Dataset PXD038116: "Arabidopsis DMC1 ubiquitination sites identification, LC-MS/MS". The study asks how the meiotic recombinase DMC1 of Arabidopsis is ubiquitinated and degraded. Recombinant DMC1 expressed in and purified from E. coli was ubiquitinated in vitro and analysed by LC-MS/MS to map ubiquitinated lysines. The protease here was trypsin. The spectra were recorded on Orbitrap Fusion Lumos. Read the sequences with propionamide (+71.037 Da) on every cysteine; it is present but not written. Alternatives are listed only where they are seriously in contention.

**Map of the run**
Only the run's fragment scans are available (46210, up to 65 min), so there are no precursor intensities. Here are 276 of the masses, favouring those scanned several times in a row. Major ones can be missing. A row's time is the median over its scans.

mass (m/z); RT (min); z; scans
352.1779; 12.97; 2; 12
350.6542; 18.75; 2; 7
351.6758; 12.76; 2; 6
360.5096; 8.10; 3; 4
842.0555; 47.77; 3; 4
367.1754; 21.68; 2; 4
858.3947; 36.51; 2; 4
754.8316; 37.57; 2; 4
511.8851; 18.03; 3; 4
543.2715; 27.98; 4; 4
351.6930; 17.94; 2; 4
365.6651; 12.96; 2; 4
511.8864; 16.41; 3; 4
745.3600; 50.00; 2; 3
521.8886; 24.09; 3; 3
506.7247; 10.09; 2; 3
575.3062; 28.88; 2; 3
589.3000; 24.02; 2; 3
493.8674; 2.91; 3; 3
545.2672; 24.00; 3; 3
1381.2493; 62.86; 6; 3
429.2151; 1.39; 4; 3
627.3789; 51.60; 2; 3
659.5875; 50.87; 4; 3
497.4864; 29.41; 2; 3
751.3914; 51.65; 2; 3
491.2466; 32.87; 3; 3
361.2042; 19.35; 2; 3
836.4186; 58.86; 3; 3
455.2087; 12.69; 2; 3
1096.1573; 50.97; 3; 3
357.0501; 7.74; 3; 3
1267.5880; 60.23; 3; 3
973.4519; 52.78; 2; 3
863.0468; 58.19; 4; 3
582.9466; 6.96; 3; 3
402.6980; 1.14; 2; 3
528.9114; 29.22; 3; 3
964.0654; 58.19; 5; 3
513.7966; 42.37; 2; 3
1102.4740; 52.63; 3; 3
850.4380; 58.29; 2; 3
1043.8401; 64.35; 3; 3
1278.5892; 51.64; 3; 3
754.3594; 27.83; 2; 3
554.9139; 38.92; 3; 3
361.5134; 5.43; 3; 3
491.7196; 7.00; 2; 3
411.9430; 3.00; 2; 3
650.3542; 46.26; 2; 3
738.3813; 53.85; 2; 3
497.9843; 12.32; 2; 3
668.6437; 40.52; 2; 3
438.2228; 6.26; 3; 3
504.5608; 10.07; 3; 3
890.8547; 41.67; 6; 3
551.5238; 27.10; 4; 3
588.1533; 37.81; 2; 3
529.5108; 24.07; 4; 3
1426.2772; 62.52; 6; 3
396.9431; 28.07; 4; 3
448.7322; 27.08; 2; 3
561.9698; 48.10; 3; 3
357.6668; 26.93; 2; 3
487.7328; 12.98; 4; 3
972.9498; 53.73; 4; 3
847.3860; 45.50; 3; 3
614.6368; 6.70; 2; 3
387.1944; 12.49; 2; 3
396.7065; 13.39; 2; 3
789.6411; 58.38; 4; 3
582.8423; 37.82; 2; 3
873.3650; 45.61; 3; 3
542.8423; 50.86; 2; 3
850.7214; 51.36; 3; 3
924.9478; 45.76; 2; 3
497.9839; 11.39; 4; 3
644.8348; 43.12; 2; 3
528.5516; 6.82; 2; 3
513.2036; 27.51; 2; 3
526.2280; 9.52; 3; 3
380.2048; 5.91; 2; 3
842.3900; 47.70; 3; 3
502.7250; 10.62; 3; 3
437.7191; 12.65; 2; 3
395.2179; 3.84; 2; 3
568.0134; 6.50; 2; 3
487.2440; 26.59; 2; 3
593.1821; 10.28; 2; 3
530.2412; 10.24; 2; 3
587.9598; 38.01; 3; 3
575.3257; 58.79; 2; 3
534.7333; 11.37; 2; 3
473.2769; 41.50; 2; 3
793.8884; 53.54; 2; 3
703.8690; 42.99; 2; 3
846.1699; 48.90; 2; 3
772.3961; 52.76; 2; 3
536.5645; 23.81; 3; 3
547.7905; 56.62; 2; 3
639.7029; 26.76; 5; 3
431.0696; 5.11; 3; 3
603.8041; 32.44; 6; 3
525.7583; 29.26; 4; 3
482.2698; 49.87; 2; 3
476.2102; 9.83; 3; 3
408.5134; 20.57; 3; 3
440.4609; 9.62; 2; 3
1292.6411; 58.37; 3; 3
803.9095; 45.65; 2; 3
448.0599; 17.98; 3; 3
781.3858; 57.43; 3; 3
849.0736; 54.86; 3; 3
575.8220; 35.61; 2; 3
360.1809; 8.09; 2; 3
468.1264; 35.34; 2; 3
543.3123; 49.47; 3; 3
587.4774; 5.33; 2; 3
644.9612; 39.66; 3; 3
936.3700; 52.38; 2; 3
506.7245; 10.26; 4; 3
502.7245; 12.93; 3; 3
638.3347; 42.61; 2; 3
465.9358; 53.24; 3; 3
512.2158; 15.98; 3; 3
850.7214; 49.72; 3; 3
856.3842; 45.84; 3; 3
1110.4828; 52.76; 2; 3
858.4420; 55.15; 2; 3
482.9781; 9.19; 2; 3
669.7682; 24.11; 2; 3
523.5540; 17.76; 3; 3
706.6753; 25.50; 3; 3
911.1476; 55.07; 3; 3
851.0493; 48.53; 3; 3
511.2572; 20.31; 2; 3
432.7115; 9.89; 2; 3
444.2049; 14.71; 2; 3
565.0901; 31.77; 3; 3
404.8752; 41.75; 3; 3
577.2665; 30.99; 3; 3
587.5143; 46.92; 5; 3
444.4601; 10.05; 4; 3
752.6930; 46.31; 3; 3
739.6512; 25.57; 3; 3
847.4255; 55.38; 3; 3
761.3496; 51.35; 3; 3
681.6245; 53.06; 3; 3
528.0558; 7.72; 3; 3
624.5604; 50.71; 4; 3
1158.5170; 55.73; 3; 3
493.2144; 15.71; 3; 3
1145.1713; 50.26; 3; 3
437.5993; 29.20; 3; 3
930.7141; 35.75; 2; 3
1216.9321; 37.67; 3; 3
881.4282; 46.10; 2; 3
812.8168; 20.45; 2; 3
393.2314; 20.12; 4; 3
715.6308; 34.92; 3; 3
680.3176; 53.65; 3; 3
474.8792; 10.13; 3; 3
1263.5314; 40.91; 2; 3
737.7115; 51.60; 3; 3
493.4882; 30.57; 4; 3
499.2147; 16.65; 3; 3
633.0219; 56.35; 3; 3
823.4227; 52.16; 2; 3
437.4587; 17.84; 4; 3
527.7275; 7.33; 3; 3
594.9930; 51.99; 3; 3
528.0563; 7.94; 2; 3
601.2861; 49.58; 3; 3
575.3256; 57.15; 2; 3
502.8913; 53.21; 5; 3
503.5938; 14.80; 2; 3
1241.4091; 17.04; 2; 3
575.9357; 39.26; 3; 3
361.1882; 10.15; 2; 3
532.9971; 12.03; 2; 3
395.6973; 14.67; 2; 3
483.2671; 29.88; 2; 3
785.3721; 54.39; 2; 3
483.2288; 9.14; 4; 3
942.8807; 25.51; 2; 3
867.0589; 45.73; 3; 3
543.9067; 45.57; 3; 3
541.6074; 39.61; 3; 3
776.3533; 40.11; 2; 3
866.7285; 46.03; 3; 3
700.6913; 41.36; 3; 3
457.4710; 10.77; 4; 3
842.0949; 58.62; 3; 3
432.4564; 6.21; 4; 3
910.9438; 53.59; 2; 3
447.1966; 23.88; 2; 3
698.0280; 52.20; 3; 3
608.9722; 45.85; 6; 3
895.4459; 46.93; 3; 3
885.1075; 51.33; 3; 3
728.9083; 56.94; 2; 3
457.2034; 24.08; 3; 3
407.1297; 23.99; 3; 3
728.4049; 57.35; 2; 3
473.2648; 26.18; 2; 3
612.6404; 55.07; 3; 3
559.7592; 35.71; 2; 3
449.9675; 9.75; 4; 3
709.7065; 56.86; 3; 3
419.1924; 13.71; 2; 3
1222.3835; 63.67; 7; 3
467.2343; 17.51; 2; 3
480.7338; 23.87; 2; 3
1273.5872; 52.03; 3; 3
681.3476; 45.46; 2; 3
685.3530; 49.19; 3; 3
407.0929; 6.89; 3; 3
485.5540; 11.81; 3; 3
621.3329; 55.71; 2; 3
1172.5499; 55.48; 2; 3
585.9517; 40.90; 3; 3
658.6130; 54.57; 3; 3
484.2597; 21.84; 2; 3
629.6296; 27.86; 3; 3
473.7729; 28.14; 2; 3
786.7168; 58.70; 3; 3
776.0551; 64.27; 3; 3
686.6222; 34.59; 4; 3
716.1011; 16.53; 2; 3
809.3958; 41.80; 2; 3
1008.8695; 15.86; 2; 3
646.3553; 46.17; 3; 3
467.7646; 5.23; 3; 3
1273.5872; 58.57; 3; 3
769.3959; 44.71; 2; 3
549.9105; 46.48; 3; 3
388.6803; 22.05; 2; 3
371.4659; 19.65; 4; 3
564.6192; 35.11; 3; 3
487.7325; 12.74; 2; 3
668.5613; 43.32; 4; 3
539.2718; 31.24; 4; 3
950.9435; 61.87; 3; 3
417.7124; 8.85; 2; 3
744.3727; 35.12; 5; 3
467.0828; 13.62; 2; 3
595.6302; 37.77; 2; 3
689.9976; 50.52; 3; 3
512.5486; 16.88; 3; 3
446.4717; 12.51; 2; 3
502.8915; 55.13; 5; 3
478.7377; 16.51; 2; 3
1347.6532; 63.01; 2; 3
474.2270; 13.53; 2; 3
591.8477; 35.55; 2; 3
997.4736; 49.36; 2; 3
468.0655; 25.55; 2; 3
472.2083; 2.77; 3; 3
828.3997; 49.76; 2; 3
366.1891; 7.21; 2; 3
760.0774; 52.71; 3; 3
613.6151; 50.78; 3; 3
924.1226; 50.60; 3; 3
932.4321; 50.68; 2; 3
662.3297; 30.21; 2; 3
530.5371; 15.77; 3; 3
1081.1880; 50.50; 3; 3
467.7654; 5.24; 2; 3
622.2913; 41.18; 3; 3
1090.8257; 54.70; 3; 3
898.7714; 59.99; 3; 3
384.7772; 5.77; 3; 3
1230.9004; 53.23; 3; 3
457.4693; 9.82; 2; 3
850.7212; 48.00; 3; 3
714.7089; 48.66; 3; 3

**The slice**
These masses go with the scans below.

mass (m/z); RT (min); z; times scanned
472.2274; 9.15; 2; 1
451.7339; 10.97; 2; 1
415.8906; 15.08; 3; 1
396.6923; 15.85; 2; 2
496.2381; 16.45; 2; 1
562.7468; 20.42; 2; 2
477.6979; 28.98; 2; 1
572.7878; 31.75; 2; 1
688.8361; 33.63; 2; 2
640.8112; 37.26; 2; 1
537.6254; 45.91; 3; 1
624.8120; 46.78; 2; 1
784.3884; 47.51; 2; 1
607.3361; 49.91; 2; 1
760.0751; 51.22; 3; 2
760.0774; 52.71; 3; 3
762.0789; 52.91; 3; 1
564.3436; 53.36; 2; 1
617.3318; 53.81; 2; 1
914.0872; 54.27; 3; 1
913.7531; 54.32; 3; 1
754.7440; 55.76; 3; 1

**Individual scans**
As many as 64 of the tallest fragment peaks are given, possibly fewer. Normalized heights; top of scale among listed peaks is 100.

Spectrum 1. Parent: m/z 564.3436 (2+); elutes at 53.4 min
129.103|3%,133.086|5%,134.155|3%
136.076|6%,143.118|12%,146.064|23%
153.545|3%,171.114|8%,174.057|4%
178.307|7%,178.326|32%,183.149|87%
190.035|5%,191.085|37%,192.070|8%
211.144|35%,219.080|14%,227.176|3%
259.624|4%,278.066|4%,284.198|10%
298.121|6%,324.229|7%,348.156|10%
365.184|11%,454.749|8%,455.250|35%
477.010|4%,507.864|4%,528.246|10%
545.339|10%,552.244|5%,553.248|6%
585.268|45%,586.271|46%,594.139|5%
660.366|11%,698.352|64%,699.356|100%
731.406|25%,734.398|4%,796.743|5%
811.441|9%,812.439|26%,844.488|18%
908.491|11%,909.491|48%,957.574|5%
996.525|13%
Putative peptide: GILLADGVITR, 90%
Fragment matches:
545.34: y5
660.37: y6
731.41: y7
844.49: y8
957.57: y9
171.11: b2
284.20: b3
143.12: a2

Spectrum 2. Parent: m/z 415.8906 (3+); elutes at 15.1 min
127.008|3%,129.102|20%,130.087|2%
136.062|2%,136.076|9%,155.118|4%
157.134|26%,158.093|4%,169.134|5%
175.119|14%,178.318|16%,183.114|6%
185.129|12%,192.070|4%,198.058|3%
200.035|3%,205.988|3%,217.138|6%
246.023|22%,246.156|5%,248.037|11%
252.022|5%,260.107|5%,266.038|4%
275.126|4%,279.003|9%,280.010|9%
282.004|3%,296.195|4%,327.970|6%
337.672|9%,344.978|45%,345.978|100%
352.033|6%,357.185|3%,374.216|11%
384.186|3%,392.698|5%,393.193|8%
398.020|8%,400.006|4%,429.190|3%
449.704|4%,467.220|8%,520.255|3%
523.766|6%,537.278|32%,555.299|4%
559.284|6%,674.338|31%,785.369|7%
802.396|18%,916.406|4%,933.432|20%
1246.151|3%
Putative peptide: KAIMQHYQAR, 99%
Fragment matches:
175.12: y1
246.16: y2
374.22: y3
537.28: y4
674.34: y5
337.67: y5²⁺
802.40: y6
933.43: y7
467.22: y7²⁺
523.77: y8²⁺
559.28: y9²⁺
158.09: y1-NH3
357.19: y3-NH3
520.26: y4-NH3
785.37: y6-NH3
916.41: y7-NH3
183.11: b2-NH3
296.20: b3-NH3
555.30: b5-NH3
429.19: internal-QHY
136.08: Imm-Y

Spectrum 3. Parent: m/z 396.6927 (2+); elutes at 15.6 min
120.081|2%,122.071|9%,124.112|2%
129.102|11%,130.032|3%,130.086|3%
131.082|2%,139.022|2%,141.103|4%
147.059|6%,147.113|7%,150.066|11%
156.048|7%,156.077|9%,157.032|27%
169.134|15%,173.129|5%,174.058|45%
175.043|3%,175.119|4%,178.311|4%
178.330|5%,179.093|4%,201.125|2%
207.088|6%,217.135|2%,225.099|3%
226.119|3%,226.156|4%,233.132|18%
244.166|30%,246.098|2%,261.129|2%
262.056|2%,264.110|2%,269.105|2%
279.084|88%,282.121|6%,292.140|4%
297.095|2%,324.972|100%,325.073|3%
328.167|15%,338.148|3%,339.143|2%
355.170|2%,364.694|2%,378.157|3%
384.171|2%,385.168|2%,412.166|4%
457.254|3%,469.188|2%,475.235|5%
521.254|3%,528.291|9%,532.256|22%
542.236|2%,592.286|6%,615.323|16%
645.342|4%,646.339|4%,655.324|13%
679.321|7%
Putative peptide: M(+15.99)LGGCPK, 99%
Fragment matches:
147.11: y1
244.17: y2
475.24: y4
532.26: y5
645.34: y6
261.13: b2
129.10: y1-H2O
130.09: y1-NH3
226.16: y2-H2O
233.13: a2
364.69: p-CH4SO²⁺

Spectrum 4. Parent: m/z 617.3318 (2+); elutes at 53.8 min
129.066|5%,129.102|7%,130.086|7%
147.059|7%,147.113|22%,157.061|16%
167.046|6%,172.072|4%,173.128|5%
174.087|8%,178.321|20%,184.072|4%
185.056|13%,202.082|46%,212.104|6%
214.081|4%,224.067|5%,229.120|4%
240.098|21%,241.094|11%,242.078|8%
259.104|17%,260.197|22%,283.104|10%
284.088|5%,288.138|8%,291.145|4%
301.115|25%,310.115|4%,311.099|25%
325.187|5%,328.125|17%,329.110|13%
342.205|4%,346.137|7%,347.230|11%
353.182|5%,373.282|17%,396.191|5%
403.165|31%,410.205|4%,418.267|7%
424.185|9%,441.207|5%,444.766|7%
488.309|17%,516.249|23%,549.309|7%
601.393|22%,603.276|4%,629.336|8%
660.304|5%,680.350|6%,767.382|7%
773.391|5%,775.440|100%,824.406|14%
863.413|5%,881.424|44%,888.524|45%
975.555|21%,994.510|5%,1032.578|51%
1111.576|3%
Putative peptide: SNGSICLDILK, 99%
Fragment matches:
147.11: y1
260.20: y2
373.28: y3
488.31: y4
601.39: y5
775.44: y6
888.52: y7
444.77: y7²⁺
975.56: y8
1032.58: y9
202.08: b2
259.10: b3
346.14: b4
129.10: y1-H2O
130.09: y1-NH3
184.07: b2-H2O
185.06: b2-NH3
241.09: b3-H2O
242.08: b3-NH3
328.13: b4-H2O
329.11: b4-NH3
441.21: b5-H2O
174.09: a2
172.07: internal-NG
229.12: internal-LD
288.14: internal-IC
342.21: internal-LDI
403.17: internal-CLD
516.25: internal-ICLD

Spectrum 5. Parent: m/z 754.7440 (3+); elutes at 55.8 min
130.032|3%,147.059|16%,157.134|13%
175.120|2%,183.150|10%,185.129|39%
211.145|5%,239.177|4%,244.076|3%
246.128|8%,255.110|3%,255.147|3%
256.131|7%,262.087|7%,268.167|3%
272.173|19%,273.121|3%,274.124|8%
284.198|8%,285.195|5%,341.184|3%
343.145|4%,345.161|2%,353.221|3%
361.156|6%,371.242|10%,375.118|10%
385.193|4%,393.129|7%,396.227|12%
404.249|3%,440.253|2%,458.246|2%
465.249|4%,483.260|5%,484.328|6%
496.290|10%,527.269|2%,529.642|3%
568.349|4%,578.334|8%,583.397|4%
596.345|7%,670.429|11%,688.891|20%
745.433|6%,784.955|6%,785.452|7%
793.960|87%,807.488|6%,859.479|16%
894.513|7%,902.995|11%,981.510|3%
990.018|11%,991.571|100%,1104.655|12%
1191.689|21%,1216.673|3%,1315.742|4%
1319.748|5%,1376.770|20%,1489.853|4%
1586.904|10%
Putative peptide: LAVCSMPIGQSLPSHSVIVPR, 99%
Fragment matches:
175.12: y1
272.17: y2
371.24: y3
484.33: y4
583.40: y5
670.43: y6
807.49: y7
404.25: y7²⁺
894.51: y8
991.57: y9
496.29: y9²⁺
1104.66: y10
1191.69: y11
596.35: y11²⁺
1319.75: y12
1376.77: y13
688.89: y13²⁺
1489.85: y14
745.43: y14²⁺
1586.90: y15
793.96: y15²⁺
859.48: y16²⁺
903.00: y17²⁺
990.02: y18²⁺
185.13: b2
284.20: b3
458.25: b4
255.15: y2-NH3
784.96: y15-H2O²⁺
785.45: y15-NH3²⁺
981.51: y18-NH3²⁺
527.27: b5-H2O
157.13: a2
183.15: internal-PI-CO
211.15: internal-PI
244.08: internal-CS-H2O
246.13: internal-VC-CO
255.11: internal-GQS-H2O
262.09: internal-CS
268.17: internal-PIG
273.12: internal-GQS
274.12: internal-VC
343.15: internal-VCS-H2O
345.16: internal-AVC
361.16: internal-VCS
375.12: internal-CSM-H2O
393.13: internal-CSM
396.23: internal-PIGQ
483.26: internal-PIGQS

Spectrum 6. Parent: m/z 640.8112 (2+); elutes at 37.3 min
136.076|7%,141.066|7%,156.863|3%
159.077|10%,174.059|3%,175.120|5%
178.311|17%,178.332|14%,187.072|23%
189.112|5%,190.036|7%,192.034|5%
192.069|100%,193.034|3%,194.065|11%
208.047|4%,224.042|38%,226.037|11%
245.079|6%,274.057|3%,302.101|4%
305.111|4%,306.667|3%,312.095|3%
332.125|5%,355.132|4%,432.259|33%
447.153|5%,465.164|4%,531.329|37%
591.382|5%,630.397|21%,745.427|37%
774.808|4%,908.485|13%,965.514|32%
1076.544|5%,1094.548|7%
Putative peptide: ADEGYDVVGTVR, 99%
Fragment matches:
175.12: y1
432.26: y4
531.33: y5
630.40: y6
745.43: y7
908.49: y8
965.51: y9
1094.55: y10
187.07: b2
1076.54: y10-H2O
355.13: b4-H2O
159.08: a2
245.08: internal-DE
302.10: internal-DEG
465.16: internal-DEGY
136.08: Imm-Y

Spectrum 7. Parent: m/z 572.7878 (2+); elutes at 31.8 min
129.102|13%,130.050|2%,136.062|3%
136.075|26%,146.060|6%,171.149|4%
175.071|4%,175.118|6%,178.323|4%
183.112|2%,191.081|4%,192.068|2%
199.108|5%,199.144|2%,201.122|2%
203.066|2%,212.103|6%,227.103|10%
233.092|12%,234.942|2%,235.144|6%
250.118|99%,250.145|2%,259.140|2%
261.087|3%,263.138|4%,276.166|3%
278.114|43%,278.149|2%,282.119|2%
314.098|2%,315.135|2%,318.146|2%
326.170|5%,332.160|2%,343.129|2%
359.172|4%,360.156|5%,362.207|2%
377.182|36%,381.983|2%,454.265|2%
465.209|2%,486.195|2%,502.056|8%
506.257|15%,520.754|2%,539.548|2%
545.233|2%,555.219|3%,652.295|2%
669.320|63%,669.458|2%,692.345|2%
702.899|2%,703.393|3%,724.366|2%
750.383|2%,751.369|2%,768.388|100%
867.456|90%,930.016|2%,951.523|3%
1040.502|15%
Putative peptide: NYVVYETTR, 99%
Fragment matches:
175.12: y1
276.17: y2
506.26: y4
669.32: y5
768.39: y6
867.46: y7
278.11: b2
377.18: b3
259.14: y2-NH3
652.30: y5-NH3
750.38: y6-H2O
751.37: y6-NH3
261.09: b2-NH3
359.17: b3-H2O
360.16: b3-NH3
250.12: a2
171.15: internal-VV-CO
199.14: internal-VV
235.14: internal-YV-CO
263.14: internal-YV
362.21: internal-YVV
136.08: Imm-Y

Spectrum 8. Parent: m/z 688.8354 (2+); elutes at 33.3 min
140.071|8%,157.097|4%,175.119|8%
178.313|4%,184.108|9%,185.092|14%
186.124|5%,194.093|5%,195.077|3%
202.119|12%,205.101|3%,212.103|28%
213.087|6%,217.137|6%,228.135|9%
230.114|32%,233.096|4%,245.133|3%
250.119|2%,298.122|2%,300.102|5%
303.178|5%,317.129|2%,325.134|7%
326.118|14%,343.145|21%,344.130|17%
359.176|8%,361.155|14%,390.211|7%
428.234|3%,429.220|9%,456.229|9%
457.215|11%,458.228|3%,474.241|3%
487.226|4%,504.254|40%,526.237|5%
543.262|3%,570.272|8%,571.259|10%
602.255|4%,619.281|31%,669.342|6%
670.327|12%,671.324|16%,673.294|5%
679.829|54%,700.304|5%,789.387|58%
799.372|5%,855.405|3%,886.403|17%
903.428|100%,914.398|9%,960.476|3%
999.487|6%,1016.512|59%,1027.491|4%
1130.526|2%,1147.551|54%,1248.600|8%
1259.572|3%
Putative peptide: QTMLNVADNSGAR, 99%
Fragment matches:
175.12: y1
303.18: y3
390.21: y4
504.25: y5
619.28: y6
789.39: y8
903.43: y9
1016.51: y10
1147.55: y11
1248.60: y12
230.11: b2
361.16: b3
474.24: b4
487.23: y5-NH3
602.26: y6-NH3
673.29: y7-NH3
886.40: y9-NH3
999.49: y10-NH3
1130.53: y11-NH3
212.10: b2-H2O
213.09: b2-NH3
343.15: b3-H2O
344.13: b3-NH3
456.23: b4-H2O
457.22: b4-NH3
570.27: b5-H2O
571.26: b5-NH3
669.34: b6-H2O
670.33: b6-NH3
855.41: b8-H2O
202.12: a2
679.83: p-H2O²⁺
205.10: internal-TM-CO
217.14: internal-ML-CO
228.14: internal-LN
233.10: internal-TM
245.13: internal-ML
359.18: internal-MLN

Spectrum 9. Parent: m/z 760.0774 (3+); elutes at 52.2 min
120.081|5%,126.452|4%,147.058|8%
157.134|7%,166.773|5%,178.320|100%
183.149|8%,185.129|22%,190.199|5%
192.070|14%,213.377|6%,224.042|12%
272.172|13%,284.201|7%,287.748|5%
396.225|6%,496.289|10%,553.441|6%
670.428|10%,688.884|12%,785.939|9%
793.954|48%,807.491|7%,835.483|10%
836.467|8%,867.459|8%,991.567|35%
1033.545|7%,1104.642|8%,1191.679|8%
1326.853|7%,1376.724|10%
Relative to scan 5, the neutral mass is about 16.00 Da heavier. Shared peaks include scan 5's y6, y7, y9, y9²⁺, y10, y11, y13²⁺ and y15²⁺. Shifted by that mass, divided by the ion's charge: that scan's y16²⁺ to 867.46.
Putative peptide: LAVCSM(+15.99)PIGQSLPSHSVIVPR, 99%
Fragment matches:
272.17: y2
670.43: y6
807.49: y7
991.57: y9
496.29: y9²⁺
1104.64: y10
1191.68: y11
688.88: y13²⁺
793.95: y15²⁺
867.46: y16²⁺
185.13: b2
284.20: b3
157.13: a2
396.23: internal-PIGQ

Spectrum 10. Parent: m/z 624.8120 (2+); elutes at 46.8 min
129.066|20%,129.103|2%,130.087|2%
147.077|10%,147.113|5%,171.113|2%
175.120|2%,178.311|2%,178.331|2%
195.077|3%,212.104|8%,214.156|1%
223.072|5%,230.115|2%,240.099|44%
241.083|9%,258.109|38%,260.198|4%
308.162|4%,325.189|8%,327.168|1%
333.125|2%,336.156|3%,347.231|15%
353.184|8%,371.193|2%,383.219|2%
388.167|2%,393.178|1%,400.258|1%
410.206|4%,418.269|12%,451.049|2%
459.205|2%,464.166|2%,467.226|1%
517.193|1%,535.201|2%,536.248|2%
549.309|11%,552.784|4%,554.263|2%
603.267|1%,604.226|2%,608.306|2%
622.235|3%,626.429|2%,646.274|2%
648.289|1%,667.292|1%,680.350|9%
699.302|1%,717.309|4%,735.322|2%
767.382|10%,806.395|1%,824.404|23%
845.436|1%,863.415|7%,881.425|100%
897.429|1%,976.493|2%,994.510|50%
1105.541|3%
Putative peptide: unidentified

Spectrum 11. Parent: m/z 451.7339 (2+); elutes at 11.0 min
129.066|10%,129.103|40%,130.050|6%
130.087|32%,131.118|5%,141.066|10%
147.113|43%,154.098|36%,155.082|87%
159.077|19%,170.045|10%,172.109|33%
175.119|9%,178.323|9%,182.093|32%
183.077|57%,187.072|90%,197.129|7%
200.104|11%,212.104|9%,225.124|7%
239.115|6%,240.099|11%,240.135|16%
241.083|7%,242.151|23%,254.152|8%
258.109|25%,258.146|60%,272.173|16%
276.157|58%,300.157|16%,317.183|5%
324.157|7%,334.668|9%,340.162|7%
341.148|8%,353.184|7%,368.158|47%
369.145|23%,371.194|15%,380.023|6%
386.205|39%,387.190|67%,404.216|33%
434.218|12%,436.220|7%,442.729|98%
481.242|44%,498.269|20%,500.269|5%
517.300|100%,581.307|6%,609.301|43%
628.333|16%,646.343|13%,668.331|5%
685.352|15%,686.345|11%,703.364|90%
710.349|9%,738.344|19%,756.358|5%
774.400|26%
Putative peptide: QAGELQEK, 99%
Fragment matches:
147.11: y1
276.16: y2
404.22: y3
517.30: y4
646.34: y5
703.36: y6
774.40: y7
200.10: b2
756.36: b7
129.10: y1-H2O
130.09: y1-NH3
258.15: y2-H2O
386.21: y3-H2O
387.19: y3-NH3
500.27: y4-NH3
628.33: y5-H2O
685.35: y6-H2O
686.35: y6-NH3
182.09: b2-H2O
183.08: b2-NH3
239.12: b3-H2O
240.10: b3-NH3
368.16: b4-H2O
369.15: b4-NH3
481.24: b5-H2O
609.30: b6-H2O
738.34: b7-H2O
172.11: a2
442.73: p-H2O²⁺
129.07: internal-AG
159.08: internal-GE-CO
187.07: internal-GE
242.15: internal-LQ
258.11: internal-QE
300.16: internal-GEL
353.18: internal-ELQ-H2O
371.19: internal-ELQ

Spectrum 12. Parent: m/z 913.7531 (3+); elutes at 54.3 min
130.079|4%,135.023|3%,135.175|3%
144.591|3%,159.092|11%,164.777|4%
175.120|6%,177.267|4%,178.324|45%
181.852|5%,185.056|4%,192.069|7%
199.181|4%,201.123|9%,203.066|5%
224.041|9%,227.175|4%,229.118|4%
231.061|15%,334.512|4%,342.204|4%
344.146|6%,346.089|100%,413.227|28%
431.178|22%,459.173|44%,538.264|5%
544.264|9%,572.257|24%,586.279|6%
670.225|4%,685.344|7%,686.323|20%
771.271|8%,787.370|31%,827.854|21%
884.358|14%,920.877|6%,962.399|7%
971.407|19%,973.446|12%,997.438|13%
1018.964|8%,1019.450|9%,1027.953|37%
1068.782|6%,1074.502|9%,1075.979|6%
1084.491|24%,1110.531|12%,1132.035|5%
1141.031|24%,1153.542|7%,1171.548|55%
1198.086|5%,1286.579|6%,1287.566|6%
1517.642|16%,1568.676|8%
Putative peptide: DDDILILTADHGCDPTWTGTDHTR, 99%
Fragment matches:
175.12: y1
413.23: y3
686.32: y6
787.37: y7
973.45: y8
1074.50: y9
1171.55: y10
586.28: y10²⁺
1286.58: y11
1517.64: y13
827.85: y14²⁺
920.88: y16²⁺
971.41: y17²⁺
1027.95: y18²⁺
1084.49: y19²⁺
1141.03: y20²⁺
231.06: b2
346.09: b3
459.17: b4
572.26: b5
685.34: b6
1568.68: b14
1153.54: y10-H2O
962.40: y17-H2O²⁺
1019.45: y18-NH3²⁺
1075.98: y19-NH3²⁺
1132.04: y20-H2O²⁺
203.07: a2
431.18: a4
544.26: a5
199.18: internal-IL-CO
201.12: internal-DI-CO
227.18: internal-IL
229.12: internal-DI
342.20: internal-DIL
344.15: internal-DDI
159.09: Imm-W

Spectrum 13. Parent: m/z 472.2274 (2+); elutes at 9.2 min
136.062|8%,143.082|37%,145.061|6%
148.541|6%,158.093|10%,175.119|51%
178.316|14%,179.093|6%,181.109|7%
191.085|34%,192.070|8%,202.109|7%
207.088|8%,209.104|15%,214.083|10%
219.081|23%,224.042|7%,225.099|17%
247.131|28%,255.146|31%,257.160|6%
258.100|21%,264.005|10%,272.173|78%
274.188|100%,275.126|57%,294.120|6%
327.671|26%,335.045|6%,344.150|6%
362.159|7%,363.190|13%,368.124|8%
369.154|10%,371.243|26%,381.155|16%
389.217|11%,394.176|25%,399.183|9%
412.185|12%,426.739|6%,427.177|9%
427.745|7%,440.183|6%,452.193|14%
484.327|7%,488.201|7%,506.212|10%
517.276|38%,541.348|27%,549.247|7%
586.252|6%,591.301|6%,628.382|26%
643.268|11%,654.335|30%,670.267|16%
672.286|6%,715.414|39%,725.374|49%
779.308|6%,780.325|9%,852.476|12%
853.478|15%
Putative peptide: SMAHQDVR, 99%
Fragment matches:
175.12: y1
274.19: y2
389.22: y3
517.28: y4
654.34: y5
327.67: y5²⁺
725.37: y6
363.19: y6²⁺
219.08: b2
427.18: b4
670.27: b6
158.09: y1-NH3
257.16: y2-NH3
191.09: a2
399.18: a4
381.16: internal-HQD
452.19: internal-AHQD

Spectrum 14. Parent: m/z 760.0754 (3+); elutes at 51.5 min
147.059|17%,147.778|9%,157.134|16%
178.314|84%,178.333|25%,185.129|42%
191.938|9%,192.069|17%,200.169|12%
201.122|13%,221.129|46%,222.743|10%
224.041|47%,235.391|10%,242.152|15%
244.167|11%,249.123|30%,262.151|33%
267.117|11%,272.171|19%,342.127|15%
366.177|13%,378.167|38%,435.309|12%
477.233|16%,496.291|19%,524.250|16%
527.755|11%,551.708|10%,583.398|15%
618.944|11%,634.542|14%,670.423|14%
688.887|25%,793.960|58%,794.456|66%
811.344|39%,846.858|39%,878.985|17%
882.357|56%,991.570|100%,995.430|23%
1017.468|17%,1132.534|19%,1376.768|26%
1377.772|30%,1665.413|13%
Same precursor as scan 9. Recurring here: that scan's b2, y2, y6, y9, y9²⁺, y13²⁺ and y15²⁺.
Putative peptide: LAVCSM(+15.99)PIGQSLPSHSVIVPR, 90%
Fragment matches:
272.17: y2
583.40: y5
670.42: y6
991.57: y9
496.29: y9²⁺
1376.77: y13
688.89: y13²⁺
793.96: y15²⁺
185.13: b2
157.13: a2
794.46: y15²⁺ iso1
1377.77: y13 iso1

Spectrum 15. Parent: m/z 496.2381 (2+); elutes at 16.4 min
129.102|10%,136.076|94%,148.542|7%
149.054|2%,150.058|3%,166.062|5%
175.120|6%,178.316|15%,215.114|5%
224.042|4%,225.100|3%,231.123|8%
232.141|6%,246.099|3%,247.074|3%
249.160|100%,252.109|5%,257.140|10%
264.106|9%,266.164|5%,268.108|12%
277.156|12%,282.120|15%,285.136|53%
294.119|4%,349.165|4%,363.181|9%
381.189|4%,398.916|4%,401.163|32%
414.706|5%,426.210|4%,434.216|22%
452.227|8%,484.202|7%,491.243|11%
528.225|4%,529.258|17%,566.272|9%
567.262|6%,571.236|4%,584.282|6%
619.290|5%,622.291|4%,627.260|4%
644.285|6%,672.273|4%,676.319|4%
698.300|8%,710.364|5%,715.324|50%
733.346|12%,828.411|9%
Putative peptide: YIADKHNM, 99%
Fragment matches:
150.06: y1
264.11: y2
401.16: y3
529.26: y4
644.29: y5
715.32: y6
828.41: y7
414.71: y7²⁺
277.16: b2
247.07: y2-NH3
627.26: y5-NH3
698.30: y6-NH3
349.17: y6-H2O²⁺
710.36: b6-H2O
249.16: a2
252.11: internal-HN
266.16: internal-KH
381.19: internal-DKH
452.23: internal-ADKH
136.08: Imm-Y

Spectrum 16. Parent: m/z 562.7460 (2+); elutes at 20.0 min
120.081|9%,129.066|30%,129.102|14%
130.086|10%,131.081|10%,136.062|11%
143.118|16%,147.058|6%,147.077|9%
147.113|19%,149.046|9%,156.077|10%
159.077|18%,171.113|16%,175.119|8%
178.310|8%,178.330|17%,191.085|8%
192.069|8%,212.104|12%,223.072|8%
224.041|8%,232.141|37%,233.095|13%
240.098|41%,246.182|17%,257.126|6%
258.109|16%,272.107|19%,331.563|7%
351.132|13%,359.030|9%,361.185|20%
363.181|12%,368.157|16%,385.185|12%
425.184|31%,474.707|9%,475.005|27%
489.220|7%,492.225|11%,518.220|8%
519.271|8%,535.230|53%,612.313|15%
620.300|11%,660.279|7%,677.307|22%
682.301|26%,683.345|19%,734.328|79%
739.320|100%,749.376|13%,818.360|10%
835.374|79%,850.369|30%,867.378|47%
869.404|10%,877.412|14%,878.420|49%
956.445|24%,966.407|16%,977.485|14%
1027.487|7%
Putative peptide: EQQGFCEGR, 99%
Fragment matches:
175.12: y1
232.14: y2
361.19: y3
535.23: y4
682.30: y5
739.32: y6
867.38: y7
258.11: b2
489.22: y8-H2O²⁺
240.10: b2-H2O
368.16: b3-H2O
120.08: Imm-F

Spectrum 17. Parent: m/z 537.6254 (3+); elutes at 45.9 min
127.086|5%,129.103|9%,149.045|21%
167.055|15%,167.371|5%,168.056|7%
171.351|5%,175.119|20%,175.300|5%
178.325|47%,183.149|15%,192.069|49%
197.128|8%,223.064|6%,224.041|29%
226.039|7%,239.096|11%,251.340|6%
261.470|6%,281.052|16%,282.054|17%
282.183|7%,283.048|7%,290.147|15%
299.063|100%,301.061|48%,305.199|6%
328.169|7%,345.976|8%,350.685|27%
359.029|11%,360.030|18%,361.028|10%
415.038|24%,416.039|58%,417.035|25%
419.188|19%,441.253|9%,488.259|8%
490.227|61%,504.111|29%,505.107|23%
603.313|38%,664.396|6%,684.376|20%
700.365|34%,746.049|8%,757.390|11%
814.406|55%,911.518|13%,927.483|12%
Putative peptide: LDKPVMLGGPLAEDR, 99%
Fragment matches:
175.12: y1
290.15: y2
419.19: y3
490.23: y4
603.31: y5
700.37: y6
350.69: y6²⁺
757.39: y7
814.41: y8
927.48: y9
684.38: b6
282.18: internal-PLA
328.17: internal-PVM
441.25: internal-PVML

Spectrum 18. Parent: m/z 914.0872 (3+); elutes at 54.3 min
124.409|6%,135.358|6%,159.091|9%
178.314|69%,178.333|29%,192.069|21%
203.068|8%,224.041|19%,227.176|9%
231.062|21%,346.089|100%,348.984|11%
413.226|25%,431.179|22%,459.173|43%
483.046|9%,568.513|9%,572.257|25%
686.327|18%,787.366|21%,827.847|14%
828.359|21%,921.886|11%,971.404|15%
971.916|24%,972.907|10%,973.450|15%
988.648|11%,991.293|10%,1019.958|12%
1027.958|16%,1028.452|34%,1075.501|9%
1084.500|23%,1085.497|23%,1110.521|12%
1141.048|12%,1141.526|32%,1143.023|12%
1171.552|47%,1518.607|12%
Putative peptide: DDDILILTADHGCDPTWTGTDHTR as its M+1 isotope, 99%
Fragment matches:
413.23: y3
686.33: y6
787.37: y7
973.45: y8
1171.55: y10
827.85: y14²⁺
971.40: y17²⁺
1027.96: y18²⁺
1084.50: y19²⁺
1141.05: y20²⁺
231.06: b2
346.09: b3
459.17: b4
572.26: b5
1075.50: y19-H2O²⁺
203.07: a2
431.18: a4
227.18: internal-IL
159.09: Imm-W
1028.45: y18²⁺ iso1

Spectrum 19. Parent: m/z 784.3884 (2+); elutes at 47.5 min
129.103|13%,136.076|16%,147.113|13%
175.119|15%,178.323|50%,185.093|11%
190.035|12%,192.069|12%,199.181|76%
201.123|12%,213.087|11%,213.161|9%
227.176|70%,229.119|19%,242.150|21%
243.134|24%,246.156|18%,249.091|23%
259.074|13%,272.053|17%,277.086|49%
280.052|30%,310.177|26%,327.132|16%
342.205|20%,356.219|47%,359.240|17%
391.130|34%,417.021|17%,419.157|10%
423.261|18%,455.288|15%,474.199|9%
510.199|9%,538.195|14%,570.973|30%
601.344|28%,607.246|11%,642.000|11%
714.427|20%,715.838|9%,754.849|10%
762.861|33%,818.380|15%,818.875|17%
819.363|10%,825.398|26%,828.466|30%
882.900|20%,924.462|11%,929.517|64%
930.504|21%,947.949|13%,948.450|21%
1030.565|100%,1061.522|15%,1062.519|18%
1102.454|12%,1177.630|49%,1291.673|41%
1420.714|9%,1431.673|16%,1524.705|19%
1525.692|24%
Putative peptide: M(+15.99)ENFTTNLNQLAR, 90%
Fragment matches:
175.12: y1
246.16: y2
359.24: y3
601.34: y5
714.43: y6
828.47: y7
929.52: y8
1030.57: y9
1177.63: y10
1291.67: y11
1420.71: y12
277.09: b2
391.13: b3
538.20: b4
213.09: b2-CH4SO
259.07: b2-H2O
327.13: b3-CH4SO
474.20: b4-CH4SO
249.09: a2
510.20: a4
Another precursor seems to contribute: ILEVLQEPDNHHVSAEDLYK [z=3] - y1 147.11, b2 227.18, y2 310.18, b3 356.22, y3 423.26, b4 455.29, y7 825.40, y8 924.46, y9 1061.52, y13 1524.71

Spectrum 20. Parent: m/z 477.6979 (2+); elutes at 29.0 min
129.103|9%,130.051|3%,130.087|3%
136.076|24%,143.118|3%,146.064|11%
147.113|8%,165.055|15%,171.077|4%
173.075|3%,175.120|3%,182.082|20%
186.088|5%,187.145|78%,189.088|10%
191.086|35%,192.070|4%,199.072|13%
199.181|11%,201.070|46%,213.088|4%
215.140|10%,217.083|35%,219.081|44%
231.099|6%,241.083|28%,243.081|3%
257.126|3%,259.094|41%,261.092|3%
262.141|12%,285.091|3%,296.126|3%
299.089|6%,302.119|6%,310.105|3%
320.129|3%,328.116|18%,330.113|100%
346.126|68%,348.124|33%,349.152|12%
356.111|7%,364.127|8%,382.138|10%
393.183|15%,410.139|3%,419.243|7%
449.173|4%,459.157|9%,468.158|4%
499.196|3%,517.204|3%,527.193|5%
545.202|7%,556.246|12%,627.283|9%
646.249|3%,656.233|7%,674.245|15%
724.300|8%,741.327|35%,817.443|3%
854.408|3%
Putative peptide: EDHYEVY, 60%
Fragment matches:
182.08: y1
382.14: b3
545.20: b4
674.25: b5
364.13: b3-H2O
527.19: b4-H2O
656.23: b5-H2O
217.08: a2
517.20: a4
646.25: a5
136.08: Imm-Y

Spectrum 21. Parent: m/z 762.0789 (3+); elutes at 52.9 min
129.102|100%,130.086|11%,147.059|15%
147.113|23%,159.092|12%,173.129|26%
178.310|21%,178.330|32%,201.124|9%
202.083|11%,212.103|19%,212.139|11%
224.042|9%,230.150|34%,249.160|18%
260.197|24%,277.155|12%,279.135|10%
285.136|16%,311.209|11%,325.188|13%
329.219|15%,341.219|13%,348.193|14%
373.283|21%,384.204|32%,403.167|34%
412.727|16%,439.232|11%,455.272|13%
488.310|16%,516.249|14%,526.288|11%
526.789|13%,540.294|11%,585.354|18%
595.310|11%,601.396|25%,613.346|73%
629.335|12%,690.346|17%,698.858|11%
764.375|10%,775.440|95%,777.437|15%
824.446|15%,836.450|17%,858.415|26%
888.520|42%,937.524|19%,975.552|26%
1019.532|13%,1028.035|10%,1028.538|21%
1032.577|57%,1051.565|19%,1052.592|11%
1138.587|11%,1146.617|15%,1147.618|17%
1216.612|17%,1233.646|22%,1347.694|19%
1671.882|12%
Against scan 4, the neutral mass is about 1050.57 Da heavier. Recurring here: that scan's y2, y3, y4, y5, y6, y7, y8 and y9.
Putative peptide: TKVFHPNINSNGSICLDILK, 99%
Fragment matches:
147.11: y1
260.20: y2
373.28: y3
488.31: y4
601.40: y5
775.44: y6
888.52: y7
975.55: y8
1032.58: y9
1146.62: y10
1233.65: y11
1347.69: y12
1671.88: y15
836.45: y15²⁺
1028.04: y18²⁺
230.15: b2
329.22: b3
613.35: b5
824.45: b7
412.73: b7²⁺
937.52: b8
1051.57: b9
526.29: b9²⁺
1138.59: b10
698.86: b13²⁺
129.10: y1-H2O
130.09: y1-NH3
1216.61: y11-NH3
1019.53: y18-NH3²⁺
212.14: b2-H2O
311.21: b3-H2O
690.35: b13-NH3²⁺
585.35: a5
173.13: internal-SI-CO
201.12: internal-SI
202.08: internal-NS
212.10: internal-PN
285.14: internal-FH
325.19: internal-PNI
384.20: internal-VFH
403.17: internal-CLD
439.23: internal-PNIN
516.25: internal-ICLD
526.79: b9²⁺ iso1
1028.54: y18²⁺ iso1
1147.62: y10 iso1

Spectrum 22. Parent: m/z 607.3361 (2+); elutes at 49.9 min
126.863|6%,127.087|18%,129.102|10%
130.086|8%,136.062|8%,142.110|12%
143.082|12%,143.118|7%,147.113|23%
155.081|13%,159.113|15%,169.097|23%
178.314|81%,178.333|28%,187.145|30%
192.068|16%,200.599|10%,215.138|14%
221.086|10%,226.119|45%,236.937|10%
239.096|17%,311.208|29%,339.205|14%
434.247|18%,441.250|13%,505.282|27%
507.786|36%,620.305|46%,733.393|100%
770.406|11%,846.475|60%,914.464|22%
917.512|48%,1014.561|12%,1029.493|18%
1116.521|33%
Putative peptide: AAGPALLDACLK, 99%
Fragment matches:
147.11: y1
434.25: y3
505.28: y4
620.31: y5
733.39: y6
846.48: y7
917.51: y8
1014.56: y9
507.79: y9²⁺
143.08: b2
129.10: y1-H2O
130.09: y1-NH3
127.09: internal-GP-CO
155.08: internal-GP
169.10: internal-PA
226.12: internal-AGP
339.21: internal-GPAL

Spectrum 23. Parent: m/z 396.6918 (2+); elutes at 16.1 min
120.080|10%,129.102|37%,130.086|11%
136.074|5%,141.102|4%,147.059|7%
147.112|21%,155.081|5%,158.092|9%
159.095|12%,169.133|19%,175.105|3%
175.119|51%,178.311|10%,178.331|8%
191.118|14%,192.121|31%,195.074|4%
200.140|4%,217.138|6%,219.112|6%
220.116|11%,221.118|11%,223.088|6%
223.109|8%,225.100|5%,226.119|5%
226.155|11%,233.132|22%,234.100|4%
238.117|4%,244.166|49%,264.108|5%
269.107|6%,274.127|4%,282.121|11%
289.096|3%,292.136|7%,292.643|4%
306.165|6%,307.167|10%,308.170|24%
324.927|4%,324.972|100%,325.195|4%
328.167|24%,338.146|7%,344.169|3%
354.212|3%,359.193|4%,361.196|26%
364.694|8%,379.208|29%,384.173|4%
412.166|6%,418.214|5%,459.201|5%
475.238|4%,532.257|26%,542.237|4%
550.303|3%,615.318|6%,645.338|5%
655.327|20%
The same precursor as scan 3. Shared peaks include scan 3's y1, y2, y4, y5 and y6.
Putative peptide: M(+15.99)LGGCPK, 99%
Fragment matches:
147.11: y1
244.17: y2
418.21: y3
475.24: y4
238.12: y4²⁺
532.26: y5
645.34: y6
129.10: y1-H2O
130.09: y1-NH3
226.16: y2-H2O
233.13: a2
364.69: p-CH4SO²⁺

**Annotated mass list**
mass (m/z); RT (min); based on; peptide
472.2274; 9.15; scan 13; SMAHQDVR
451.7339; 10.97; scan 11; QAGELQEK
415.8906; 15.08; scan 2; KAIMQHYQAR
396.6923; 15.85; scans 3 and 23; M(+15.99)LGGCPK
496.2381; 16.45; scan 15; YIADKHNM
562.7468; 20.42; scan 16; EQQGFCEGR
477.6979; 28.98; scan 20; EDHYEVY (uncertain)
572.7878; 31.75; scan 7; NYVVYETTR
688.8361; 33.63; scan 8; QTMLNVADNSGAR
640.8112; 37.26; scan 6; ADEGYDVVGTVR
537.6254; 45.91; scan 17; LDKPVMLGGPLAEDR
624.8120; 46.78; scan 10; no label
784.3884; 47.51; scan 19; M(+15.99)ENFTTNLNQLAR
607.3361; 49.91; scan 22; AAGPALLDACLK
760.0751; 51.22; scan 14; LAVCSM(+15.99)PIGQSLPSHSVIVPR
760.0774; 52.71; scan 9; LAVCSM(+15.99)PIGQSLPSHSVIVPR
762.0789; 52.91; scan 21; TKVFHPNINSNGSICLDILK
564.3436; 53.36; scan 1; GILLADGVITR
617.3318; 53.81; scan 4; SNGSICLDILK
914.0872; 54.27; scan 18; DDDILILTADHGCDPTWTGTDHTR as its M+1 isotope
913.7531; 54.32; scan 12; DDDILILTADHGCDPTWTGTDHTR
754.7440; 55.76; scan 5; LAVCSMPIGQSLPSHSVIVPR